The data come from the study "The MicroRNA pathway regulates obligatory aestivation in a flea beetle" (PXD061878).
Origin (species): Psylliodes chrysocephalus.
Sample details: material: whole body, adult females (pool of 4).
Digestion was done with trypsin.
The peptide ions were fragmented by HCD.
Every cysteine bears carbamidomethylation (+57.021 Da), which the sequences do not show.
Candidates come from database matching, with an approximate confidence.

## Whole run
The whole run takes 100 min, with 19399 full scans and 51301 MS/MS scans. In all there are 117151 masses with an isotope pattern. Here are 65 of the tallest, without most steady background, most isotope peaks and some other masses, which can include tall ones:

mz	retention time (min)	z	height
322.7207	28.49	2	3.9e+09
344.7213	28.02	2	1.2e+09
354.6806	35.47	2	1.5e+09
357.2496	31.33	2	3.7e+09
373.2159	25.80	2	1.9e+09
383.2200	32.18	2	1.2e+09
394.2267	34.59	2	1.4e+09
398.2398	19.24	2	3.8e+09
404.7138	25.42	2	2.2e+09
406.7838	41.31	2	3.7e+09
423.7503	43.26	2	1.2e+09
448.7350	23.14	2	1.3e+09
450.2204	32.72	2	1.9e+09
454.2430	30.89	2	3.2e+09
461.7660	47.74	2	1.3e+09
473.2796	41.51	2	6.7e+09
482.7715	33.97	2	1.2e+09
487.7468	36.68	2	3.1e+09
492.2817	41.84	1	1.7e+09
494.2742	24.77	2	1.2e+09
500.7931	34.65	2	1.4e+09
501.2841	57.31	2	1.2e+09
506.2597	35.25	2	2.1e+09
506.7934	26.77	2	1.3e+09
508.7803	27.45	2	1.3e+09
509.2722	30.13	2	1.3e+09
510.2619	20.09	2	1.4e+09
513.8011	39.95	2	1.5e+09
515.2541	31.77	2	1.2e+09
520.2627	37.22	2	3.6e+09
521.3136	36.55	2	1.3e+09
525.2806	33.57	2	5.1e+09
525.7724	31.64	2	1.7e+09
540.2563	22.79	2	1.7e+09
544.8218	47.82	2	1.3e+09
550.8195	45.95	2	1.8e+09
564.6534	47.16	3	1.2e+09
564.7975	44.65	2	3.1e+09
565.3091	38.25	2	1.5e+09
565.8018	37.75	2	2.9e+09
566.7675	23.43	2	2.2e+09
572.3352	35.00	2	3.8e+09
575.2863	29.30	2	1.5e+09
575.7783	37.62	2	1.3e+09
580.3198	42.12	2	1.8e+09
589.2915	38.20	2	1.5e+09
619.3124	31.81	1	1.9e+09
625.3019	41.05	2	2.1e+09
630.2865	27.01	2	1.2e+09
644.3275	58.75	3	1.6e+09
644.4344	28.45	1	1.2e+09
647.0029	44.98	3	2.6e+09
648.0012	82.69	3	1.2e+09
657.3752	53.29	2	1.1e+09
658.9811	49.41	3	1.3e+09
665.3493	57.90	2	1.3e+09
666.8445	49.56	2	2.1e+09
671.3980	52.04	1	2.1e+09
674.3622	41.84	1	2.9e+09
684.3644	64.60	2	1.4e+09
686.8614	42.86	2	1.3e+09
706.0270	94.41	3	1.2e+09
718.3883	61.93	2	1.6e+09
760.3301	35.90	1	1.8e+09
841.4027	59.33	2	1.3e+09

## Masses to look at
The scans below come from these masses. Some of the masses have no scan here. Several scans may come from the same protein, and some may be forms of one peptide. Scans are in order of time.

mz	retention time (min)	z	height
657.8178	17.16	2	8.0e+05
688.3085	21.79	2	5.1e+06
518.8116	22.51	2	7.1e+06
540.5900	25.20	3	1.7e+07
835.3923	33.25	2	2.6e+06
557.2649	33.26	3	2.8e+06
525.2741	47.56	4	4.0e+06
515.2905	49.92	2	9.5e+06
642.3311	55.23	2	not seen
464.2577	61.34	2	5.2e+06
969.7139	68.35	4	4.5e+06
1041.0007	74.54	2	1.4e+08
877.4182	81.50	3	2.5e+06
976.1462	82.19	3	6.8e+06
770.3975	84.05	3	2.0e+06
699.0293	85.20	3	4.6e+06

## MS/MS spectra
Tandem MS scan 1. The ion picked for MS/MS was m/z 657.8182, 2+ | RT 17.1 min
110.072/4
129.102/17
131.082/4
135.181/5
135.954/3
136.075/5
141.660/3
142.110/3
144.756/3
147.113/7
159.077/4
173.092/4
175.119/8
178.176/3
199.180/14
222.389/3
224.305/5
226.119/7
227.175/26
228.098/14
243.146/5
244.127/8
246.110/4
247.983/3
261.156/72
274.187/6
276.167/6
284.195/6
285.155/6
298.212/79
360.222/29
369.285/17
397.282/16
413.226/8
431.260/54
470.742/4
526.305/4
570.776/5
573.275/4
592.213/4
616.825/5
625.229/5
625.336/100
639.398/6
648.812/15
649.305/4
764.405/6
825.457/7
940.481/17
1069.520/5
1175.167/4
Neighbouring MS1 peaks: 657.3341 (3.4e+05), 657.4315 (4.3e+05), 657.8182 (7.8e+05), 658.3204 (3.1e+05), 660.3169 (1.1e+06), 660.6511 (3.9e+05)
Top candidate: SSAEDGEIIHTR 0.99
Source protein: Ubiquitin-like-conjugating enzyme ATG3 (PSYICH_LOCUS5057, A0A9P0CQQ3)
Assigned peaks: y_1+ 175.119; y_2+ 276.167; y_3+ 413.226; y_4+ 526.305; y_5+ 639.398; y_7+ 825.457; y_8+ 940.481; y_8++ 470.742; y_9+ 1069.520; y_10++ 570.776; b_3+ 246.110; b_3-H2O+ 228.098; prec-H2O++ 648.812; prec-NH3++ 649.305; imm(H) 110.072

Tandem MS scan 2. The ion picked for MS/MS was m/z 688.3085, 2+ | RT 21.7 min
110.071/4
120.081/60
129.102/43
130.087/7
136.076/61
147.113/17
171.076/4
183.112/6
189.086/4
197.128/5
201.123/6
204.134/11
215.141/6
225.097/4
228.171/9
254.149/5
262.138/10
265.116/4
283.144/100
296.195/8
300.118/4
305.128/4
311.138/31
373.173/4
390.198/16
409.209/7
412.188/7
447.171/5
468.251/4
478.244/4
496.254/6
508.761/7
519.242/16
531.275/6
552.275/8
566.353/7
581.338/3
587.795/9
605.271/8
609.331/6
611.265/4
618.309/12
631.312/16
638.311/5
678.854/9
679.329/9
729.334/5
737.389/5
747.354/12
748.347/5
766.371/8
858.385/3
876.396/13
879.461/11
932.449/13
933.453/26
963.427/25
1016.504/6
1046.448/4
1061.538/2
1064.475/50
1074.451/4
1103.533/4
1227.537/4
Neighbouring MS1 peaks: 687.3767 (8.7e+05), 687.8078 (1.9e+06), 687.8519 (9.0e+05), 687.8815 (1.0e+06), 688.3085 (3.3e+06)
Top candidate: FYTSEEVENEK at M+1 0.99
Source protein: Proteasome subunit alpha type (PSYICH_LOCUS9129, A0A9P0CYY3)
Assigned peaks: y_1+ 147.113; y_3+ 390.198; y_4+ 519.242; y_5+ 618.309; y_6+ 747.354; y_7+ 876.396; y_8+ 963.427; y_9+ 1064.475; y_10+ 1227.537; b_2+ 311.138; b_3+ 412.188; y_1-H2O+ 129.102; y_1-NH3+ 130.087; y_3-NH3+ 373.173; y_7-H2O+ 858.385; y_10-H2O++ 605.271; a_2+ 283.144; int. TS-H2O 171.076; int. TS 189.086; int. YT 265.116; int. TSEE 447.171; imm(F) 120.081; imm(Y) 136.076

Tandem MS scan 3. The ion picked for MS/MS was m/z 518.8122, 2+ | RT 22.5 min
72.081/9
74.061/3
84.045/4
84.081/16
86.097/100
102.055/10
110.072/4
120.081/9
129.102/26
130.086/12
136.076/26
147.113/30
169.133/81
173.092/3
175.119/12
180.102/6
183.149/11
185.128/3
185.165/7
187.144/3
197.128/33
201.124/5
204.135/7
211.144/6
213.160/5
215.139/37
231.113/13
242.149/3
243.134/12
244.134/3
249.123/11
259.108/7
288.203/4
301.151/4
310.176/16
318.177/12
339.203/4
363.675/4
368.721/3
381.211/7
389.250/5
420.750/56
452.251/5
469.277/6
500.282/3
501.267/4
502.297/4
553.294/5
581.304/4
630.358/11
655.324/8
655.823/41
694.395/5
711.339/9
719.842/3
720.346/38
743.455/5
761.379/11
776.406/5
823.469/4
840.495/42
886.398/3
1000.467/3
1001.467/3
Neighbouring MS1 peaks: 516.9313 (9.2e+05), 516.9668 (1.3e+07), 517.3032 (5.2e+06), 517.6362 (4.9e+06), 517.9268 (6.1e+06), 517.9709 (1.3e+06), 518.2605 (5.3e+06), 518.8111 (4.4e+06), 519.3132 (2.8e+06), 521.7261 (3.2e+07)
Top candidate: PVPLQQNIK 0.98
Source protein: UDP-glucuronosyltransferase (PSYICH_LOCUS7315, A0A9P0CNW4)
Assigned peaks: y_1+ 147.113; y_4+ 502.297; y_5+ 630.358; y_7+ 840.495; y_7++ 420.750; b_2+ 197.128; y_1-H2O+ 129.102; y_1-NH3+ 130.086; y_7-NH3+ 823.469; a_2+ 169.133; int. PL-CO 183.149; int. PL 211.144; int. LQ 242.149; int. PLQ 339.203; int. PLQQN 581.304; imm(V) 72.081; imm(Q-NH3) 84.045; imm(K-NH3) 84.081; imm(L/I) 86.097

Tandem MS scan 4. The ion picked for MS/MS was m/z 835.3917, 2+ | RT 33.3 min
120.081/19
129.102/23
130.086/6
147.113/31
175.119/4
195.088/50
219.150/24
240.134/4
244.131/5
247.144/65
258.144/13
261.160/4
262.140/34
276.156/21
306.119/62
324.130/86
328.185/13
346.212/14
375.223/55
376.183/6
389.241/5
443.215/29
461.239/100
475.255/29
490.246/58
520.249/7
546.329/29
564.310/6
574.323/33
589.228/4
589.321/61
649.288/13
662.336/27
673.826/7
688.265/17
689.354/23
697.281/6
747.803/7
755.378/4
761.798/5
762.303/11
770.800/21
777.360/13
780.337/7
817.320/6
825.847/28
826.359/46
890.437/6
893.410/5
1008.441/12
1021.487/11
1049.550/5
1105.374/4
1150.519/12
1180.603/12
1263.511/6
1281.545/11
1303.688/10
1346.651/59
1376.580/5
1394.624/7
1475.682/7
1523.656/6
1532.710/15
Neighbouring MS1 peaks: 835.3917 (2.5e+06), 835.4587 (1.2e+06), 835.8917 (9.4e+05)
Top candidate: HGEPVEMLDGDTIEK 0.99
Source protein: Proteasome subunit alpha type (PSYICH_LOCUS9129, A0A9P0CYY3)
Assigned peaks: y_1+ 147.113; y_2+ 276.156; y_3+ 389.241; y_6+ 662.336; y_7+ 777.360; y_8+ 890.437; y_9+ 1021.487; y_10+ 1150.519; y_12+ 1346.651; y_12++ 673.826; y_13+ 1475.682; y_14+ 1532.710; b_2+ 195.088; b_3+ 324.130; b_5+ 520.249; b_6+ 649.288; b_7+ 780.337; b_8+ 893.410; b_9+ 1008.441; b_12+ 1281.545; b_13+ 1394.624; b_14+ 1523.656; y_1-H2O+ 129.102; y_1-NH3+ 130.086; y_2-H2O+ 258.144; b_3-H2O+ 306.119; b_12-H2O+ 1263.511

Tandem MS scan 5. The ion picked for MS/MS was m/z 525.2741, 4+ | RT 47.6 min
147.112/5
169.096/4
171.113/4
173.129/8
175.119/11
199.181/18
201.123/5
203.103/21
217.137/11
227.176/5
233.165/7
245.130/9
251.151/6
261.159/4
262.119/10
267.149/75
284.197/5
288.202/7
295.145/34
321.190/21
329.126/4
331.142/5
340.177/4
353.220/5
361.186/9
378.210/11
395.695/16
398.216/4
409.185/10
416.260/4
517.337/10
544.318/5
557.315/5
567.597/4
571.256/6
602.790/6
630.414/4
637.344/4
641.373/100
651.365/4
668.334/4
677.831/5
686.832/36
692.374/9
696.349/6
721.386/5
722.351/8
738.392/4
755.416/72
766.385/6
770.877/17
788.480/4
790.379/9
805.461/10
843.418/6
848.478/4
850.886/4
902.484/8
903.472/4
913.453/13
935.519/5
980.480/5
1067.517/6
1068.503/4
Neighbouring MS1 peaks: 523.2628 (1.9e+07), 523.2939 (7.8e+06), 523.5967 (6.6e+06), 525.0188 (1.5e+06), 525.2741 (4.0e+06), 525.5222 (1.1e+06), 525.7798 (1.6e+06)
Top candidate: ILGICPAPAHSHFTLCFR at M+1 0.90
Source protein: a variant or close relative of UDP-glucuronosyltransferase (PSYICH_LOCUS7315, A0A9P0CNW4)
Assigned peaks: y_1+ 175.119; y_5+ 696.349; y_6+ 843.418; y_7+ 980.480; y_8+ 1067.517; y_9++ 602.790; y_11++ 686.832; y_12++ 722.351; y_13++ 770.877; y_14++ 850.886; y_14+++ 567.597; b_2+ 227.176; b_3+ 284.197; b_5+ 557.315; y_11-H2O++ 677.831; a_2+ 199.181

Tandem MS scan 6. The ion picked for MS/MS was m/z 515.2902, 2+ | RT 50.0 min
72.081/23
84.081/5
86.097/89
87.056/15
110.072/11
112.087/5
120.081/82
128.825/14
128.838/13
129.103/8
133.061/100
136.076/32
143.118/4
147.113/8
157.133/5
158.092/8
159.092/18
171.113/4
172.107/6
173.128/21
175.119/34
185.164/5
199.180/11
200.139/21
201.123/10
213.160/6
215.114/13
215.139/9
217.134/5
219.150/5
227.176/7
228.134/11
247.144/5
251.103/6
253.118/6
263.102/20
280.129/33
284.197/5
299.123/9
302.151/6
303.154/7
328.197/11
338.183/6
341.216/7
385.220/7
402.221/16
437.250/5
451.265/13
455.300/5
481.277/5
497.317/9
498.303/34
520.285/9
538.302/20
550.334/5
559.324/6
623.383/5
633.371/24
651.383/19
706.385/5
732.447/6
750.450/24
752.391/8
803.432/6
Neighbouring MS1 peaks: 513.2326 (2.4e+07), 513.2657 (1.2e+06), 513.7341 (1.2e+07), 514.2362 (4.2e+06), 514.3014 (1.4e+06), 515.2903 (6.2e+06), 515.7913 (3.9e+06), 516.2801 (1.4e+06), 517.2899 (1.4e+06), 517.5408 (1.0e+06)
Top candidate: SILHSIVFN 0.99
Source protein: RNA polymerase II subunit A C-terminal domain phosphatase SSU72 (PSYICH_LOCUS9696, A0A9P0GFG8)
Assigned peaks: y_1+ 133.061; y_2+ 280.129; b_2+ 201.123; b_4+ 451.265; b_5+ 538.302; b_6+ 651.383; b_7+ 750.450; y_2-NH3+ 263.102; b_4-H2O++ 217.134; b_5-H2O+ 520.285; b_6-H2O+ 633.371; a_2+ 173.128; a_6+ 623.383; int. IV-CO 185.164; int. IL-CO 199.180; int. IV 213.160; int. VF-CO 219.150; int. IL 227.176; int. VF 247.144; int. LHS 338.183; int. HSIV 437.250; imm(V) 72.081; imm(L/I) 86.097; imm(N) 87.056; imm(H) 110.072; imm(F) 120.081

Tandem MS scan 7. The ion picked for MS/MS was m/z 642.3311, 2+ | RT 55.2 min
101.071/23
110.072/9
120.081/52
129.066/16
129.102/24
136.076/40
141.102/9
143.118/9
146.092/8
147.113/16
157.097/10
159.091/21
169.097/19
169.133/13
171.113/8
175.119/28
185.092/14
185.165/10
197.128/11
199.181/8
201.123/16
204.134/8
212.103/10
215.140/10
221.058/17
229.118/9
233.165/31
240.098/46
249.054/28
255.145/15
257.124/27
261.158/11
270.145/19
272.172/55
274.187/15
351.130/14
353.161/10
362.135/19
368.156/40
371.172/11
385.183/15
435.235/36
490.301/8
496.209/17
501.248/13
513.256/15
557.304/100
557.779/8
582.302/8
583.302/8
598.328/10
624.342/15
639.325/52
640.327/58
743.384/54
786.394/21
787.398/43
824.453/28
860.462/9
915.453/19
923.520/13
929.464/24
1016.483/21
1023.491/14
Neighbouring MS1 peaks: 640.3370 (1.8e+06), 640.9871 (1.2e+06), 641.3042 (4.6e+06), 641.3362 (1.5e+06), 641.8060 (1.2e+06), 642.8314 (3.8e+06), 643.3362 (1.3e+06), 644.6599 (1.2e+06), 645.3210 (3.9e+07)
Top candidate: LGPSWWPGEVR 0.99
Source protein: PWWP domain-containing protein (PSYICH_LOCUS13675, A0A9P0GGL4)
Assigned peaks: y_1+ 175.119; y_2+ 274.187; y_5+ 557.304; y_6+ 743.384; y_7+ 929.464; b_2+ 171.113; a_2+ 143.118; int. PSW-H2O 353.161; int. PSW 371.172; imm(W) 159.091

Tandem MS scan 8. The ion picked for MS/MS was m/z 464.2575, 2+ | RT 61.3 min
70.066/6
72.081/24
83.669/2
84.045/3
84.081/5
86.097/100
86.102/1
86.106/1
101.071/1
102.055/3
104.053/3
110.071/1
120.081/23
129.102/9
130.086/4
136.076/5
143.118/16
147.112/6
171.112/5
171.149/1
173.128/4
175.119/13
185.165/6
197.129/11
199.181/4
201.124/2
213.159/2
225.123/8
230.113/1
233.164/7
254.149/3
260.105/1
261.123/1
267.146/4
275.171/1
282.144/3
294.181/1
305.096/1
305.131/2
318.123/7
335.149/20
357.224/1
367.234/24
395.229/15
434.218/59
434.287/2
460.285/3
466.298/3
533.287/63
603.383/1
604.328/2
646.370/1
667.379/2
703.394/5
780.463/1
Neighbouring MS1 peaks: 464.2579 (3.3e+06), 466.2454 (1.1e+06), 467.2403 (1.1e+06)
Top candidate: (pyro)-QLGLVVCR 0.99
Source protein: U6 snRNA-associated Sm-like protein LSm7 (PSYICH_LOCUS12576, A0A9P0D6D2)
Assigned peaks: y_1+ 175.119; y_2+ 335.149; y_3+ 434.218; y_4+ 533.287; y_4++ 267.146; y_5+ 646.370; y_6+ 703.394; b_2+ 225.123; b_3+ 282.144; b_4+ 395.229; y_2-NH3+ 318.123; a_1+ 84.045; a_2+ 197.129; a_3+ 254.149; a_4+ 367.234; int. LG-CO 143.118; int. LG 171.112; int. LV-CO 185.165; int. LV 213.159; int. VC 260.105; imm(V) 72.081; imm(L/I) 86.097; imm(Q) 101.071

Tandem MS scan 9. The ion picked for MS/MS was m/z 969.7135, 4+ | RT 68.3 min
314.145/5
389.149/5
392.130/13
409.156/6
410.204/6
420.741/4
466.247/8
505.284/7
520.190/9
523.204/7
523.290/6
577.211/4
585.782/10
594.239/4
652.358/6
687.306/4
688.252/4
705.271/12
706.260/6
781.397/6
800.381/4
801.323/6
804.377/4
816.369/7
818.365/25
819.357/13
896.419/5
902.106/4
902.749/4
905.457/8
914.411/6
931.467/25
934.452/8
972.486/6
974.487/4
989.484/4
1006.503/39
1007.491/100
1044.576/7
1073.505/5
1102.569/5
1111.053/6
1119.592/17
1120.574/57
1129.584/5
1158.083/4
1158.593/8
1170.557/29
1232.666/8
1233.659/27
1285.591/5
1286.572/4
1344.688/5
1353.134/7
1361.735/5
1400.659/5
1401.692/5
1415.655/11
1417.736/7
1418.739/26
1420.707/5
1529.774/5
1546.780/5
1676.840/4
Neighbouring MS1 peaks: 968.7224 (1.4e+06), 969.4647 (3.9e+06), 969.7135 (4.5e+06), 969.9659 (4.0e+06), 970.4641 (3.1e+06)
Top candidate: RPFGISCLIGGFDDDGKPHLYQTEPSGIYYEWR at M+2 0.70; else RPFGISCLIGGFDDDGKPHLYQ(deam)TEPSGIYYEWR at M+1 0.15
The 1 Da shift has two readings: isotope or deamidation.
Source protein: Proteasome subunit alpha type (PSYICH_LOCUS9129, A0A9P0CYY3)
Assigned peaks (first sequence): y_5+ 816.369; y_8+ 1073.505; y_9+ 1170.557; y_9++ 585.782; y_11+ 1400.659; y_24++ 1415.655; b_8+ 931.467; b_8++ 466.247; b_9+ 1044.576; b_11+ 1158.593; b_13+ 1420.707; b_24+++ 902.106; b_25+++ 934.452; b_7-H2O+ 800.381

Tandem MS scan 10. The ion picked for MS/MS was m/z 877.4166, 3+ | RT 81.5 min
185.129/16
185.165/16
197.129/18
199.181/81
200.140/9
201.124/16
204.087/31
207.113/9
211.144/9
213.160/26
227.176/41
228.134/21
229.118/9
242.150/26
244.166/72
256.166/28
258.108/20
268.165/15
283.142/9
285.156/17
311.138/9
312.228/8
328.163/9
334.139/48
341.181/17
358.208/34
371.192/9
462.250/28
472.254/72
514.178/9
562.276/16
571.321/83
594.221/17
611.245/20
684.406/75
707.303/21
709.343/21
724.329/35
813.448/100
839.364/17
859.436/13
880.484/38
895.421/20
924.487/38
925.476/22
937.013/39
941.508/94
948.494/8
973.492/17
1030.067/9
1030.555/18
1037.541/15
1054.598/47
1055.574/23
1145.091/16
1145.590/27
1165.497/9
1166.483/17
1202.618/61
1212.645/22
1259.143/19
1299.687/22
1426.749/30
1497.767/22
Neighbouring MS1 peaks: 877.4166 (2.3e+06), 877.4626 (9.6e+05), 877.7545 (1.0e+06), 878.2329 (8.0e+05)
Top candidate: ADFYNLDEQSFSSALQEIVNNPK at M+1 0.85; else ADFYNLDEQ(deam)SFSSALQEIVNNPK 0.10
The 1 Da shift has two readings: isotope or deamidation.
Source protein: UDP-glucuronosyltransferase (PSYICH_LOCUS7315, A0A9P0CNW4)
Assigned peaks (first sequence): y_2+ 244.166; y_3+ 358.208; y_4+ 472.254; y_5+ 571.321; y_6+ 684.406; y_7+ 813.448; y_8+ 941.508; y_9+ 1054.598; y_11+ 1212.645; y_12+ 1299.687; b_3+ 334.139; b_5+ 611.245; b_6+ 724.329; b_7+ 839.364; y_3-NH3+ 341.181; y_8-NH3+ 924.487; y_8-H2O++ 462.250; b_5-NH3+ 594.221; b_6-NH3+ 707.303; b_10-H2O+ 1165.497; b_10-NH3+ 1166.483; int. AL 185.129; int. IV-CO 185.165; int. NL-CO 200.140; int. LD-CO 201.124; int. IV 213.160; int. NL 228.134; int. LD 229.118; int. LQ 242.150; int. EQ 258.108; int. FY-CO 283.142; int. FY 311.138; int. VNN 328.163; int. LQE 371.192

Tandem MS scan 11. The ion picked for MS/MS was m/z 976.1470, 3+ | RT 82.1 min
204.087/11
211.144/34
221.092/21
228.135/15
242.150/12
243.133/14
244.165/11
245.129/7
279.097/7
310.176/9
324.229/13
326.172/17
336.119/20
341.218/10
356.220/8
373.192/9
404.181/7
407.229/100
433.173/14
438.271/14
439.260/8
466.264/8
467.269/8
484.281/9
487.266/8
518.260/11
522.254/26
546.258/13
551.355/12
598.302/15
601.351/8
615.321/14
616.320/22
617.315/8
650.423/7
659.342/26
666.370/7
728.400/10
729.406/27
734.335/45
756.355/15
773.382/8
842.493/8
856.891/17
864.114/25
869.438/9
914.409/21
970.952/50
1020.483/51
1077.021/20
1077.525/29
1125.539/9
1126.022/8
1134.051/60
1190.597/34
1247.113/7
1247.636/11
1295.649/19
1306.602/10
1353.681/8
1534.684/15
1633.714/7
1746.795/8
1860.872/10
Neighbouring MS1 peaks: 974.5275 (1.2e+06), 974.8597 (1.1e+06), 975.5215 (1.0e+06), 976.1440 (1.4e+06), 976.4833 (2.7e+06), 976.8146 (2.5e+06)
Top candidate: GYDPLLNLVLDNTSEYLRDPDDPYK at M+1 0.99
Source protein: U6 snRNA-associated Sm-like protein LSm7 (PSYICH_LOCUS12576, A0A9P0D6D2)
Assigned peaks: y_2+ 310.176; y_3+ 407.229; y_4+ 522.254; y_6+ 734.335; y_14++ 856.891; y_15++ 914.409; y_16++ 970.952; y_17++ 1020.483; y_18++ 1077.021; y_19++ 1134.051; y_20++ 1190.597; y_21++ 1247.113; y_22++ 1295.649; b_2+ 221.092; b_3+ 336.119; b_4+ 433.173; b_5+ 546.258; b_6+ 659.342; b_7+ 773.382; y_19-NH3++ 1125.539; b_7-NH3+ 756.355; b_8-NH3+ 869.438; a_5+ 518.260; int. PL 211.144; int. LN 228.135; int. YD 279.097; int. PLL 324.229; int. DPL 326.172; int. LLN 341.218; int. PLLN 438.271; int. PLLNL 551.355; int. PLLNLV 650.423; y_18++ M+1 1077.525

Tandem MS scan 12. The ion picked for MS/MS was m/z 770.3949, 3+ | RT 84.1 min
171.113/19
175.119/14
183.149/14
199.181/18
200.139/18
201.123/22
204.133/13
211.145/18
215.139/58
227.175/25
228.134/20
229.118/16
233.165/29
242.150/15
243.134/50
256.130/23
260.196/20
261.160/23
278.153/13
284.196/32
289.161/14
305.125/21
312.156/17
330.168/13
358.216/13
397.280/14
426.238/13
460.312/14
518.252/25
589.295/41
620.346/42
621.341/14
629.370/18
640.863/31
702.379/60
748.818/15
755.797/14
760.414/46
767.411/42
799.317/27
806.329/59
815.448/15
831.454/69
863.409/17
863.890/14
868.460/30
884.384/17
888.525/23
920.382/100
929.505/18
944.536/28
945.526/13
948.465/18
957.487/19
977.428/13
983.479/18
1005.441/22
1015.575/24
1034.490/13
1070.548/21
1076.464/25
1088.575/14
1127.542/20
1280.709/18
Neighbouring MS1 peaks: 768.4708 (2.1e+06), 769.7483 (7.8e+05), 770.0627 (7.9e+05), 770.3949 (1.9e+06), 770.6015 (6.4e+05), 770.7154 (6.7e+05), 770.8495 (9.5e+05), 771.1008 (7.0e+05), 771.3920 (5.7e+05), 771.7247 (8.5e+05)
Top candidate: FLESLTEGTTDLANIIANAEGK at M+2 0.90
Source protein: PWWP domain-containing protein (PSYICH_LOCUS13675, A0A9P0GGL4)
Assigned peaks: y_2+ 204.133; y_5+ 518.252; y_6+ 589.295; y_7+ 702.379; y_9+ 929.505; b_2+ 261.160; a_2+ 233.165

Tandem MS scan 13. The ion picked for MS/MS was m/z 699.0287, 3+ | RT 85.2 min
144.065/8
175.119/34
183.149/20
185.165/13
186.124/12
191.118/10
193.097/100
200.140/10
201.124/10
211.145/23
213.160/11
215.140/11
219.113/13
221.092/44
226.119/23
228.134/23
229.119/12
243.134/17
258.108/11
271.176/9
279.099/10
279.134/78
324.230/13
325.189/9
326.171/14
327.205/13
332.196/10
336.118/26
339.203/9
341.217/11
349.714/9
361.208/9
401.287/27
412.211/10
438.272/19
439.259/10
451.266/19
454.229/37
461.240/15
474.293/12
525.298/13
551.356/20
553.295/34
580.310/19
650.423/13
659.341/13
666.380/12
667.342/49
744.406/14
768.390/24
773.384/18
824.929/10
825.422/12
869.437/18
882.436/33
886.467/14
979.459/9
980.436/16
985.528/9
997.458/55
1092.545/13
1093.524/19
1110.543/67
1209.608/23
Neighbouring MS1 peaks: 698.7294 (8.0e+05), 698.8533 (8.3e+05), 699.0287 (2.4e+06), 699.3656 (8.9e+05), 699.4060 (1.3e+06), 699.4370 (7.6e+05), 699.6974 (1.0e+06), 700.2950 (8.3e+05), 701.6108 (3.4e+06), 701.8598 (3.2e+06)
Top candidate: GYDPLLNLVLDNTSEYLR 0.99
Source protein: U6 snRNA-associated Sm-like protein LSm7 (PSYICH_LOCUS12576, A0A9P0D6D2)
Assigned peaks: y_1+ 175.119; y_3+ 451.266; y_4+ 580.310; y_5+ 667.342; y_6+ 768.390; y_7+ 882.436; y_8+ 997.458; y_9+ 1110.543; y_10+ 1209.608; b_2+ 221.092; b_3+ 336.118; b_6+ 659.341; b_7+ 773.384; b_8+ 886.467; b_9+ 985.528; y_2-NH3+ 271.176; y_8-NH3+ 980.436; y_9-NH3+ 1093.524; b_8-NH3+ 869.437; a_2+ 193.097; int. PL-CO 183.149; int. LV-CO 185.165; int. LN-CO 200.140; int. LD-CO 201.124; int. PL 211.145; int. LV 213.160; int. LN 228.134; int. LD 229.119; int. YD 279.099; int. PLL 324.230; int. DPL 326.171; int. NLV 327.205; int. LLN 341.217; int. PLLN 438.272; int. PLLNL 551.356; int. PLLNLV 650.423

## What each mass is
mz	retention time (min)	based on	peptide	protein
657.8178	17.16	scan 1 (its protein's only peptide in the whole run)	SSAEDGEIIHTR	Ubiquitin-like-conjugating enzyme ATG3 (A0A9P0CQQ3) (rests on one peptide)
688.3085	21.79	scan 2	FYTSEEVENEK at M+1	Proteasome subunit alpha type (A0A9P0CYY3)
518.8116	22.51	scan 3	PVPLQQNIK	UDP-glucuronosyltransferase (A0A9P0CNW4)
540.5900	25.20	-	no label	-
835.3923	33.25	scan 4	HGEPVEMLDGDTIEK	Proteasome subunit alpha type (A0A9P0CYY3)
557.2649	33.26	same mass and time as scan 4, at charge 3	HGEPVEMLDGDTIEK	Proteasome subunit alpha type (A0A9P0CYY3)
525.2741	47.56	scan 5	ILGICPAPAHSHFTLCFR at M+1	a variant or close relative of UDP-glucuronosyltransferase (A0A9P0CNW4)
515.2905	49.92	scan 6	SILHSIVFN	RNA polymerase II subunit A C-terminal domain phosphatase SSU72 (A0A9P0GFG8)
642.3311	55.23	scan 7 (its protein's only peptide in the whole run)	LGPSWWPGEVR	PWWP domain-containing protein (A0A9P0GGL4) (rests on one peptide)
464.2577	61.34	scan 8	(pyro)-QLGLVVCR	U6 snRNA-associated Sm-like protein LSm7 (A0A9P0D6D2)
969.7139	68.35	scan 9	RPFGISCLIGGFDDDGKPHLYQTEPSGIYYEWR at M+2 (uncertain)	Proteasome subunit alpha type (A0A9P0CYY3)
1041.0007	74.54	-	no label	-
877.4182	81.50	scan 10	ADFYNLDEQSFSSALQEIVNNPK at M+1	UDP-glucuronosyltransferase (A0A9P0CNW4)
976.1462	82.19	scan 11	GYDPLLNLVLDNTSEYLRDPDDPYK at M+1	U6 snRNA-associated Sm-like protein LSm7 (A0A9P0D6D2)
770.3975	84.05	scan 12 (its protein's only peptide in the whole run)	FLESLTEGTTDLANIIANAEGK at M+2	PWWP domain-containing protein (A0A9P0GGL4) (rests on one peptide)
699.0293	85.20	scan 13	GYDPLLNLVLDNTSEYLR	U6 snRNA-associated Sm-like protein LSm7 (A0A9P0D6D2)

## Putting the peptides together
- Scans 2, 4 and 9: 3 peptides of Proteasome subunit alpha type (PSYICH_LOCUS9129, A0A9P0CYY3). These scans cover residues 127-159, 177-187 and 215-229 of its 249 residues.
- Scans 3, 5 and 10: 3 peptides of UDP-glucuronosyltransferase (PSYICH_LOCUS7315, A0A9P0CNW4) or of its close relatives.
- Scans 7 and 12: 2 peptides of PWWP domain-containing protein (PSYICH_LOCUS13675, A0A9P0GGL4). These scans cover residues 19-29 and 3106-3127 of its 3444 residues.
- Scans 8, 11 and 13: 3 peptides of U6 snRNA-associated Sm-like protein LSm7 (PSYICH_LOCUS12576, A0A9P0D6D2). These scans cover residues 53-77 and 84-91 of its 115 residues.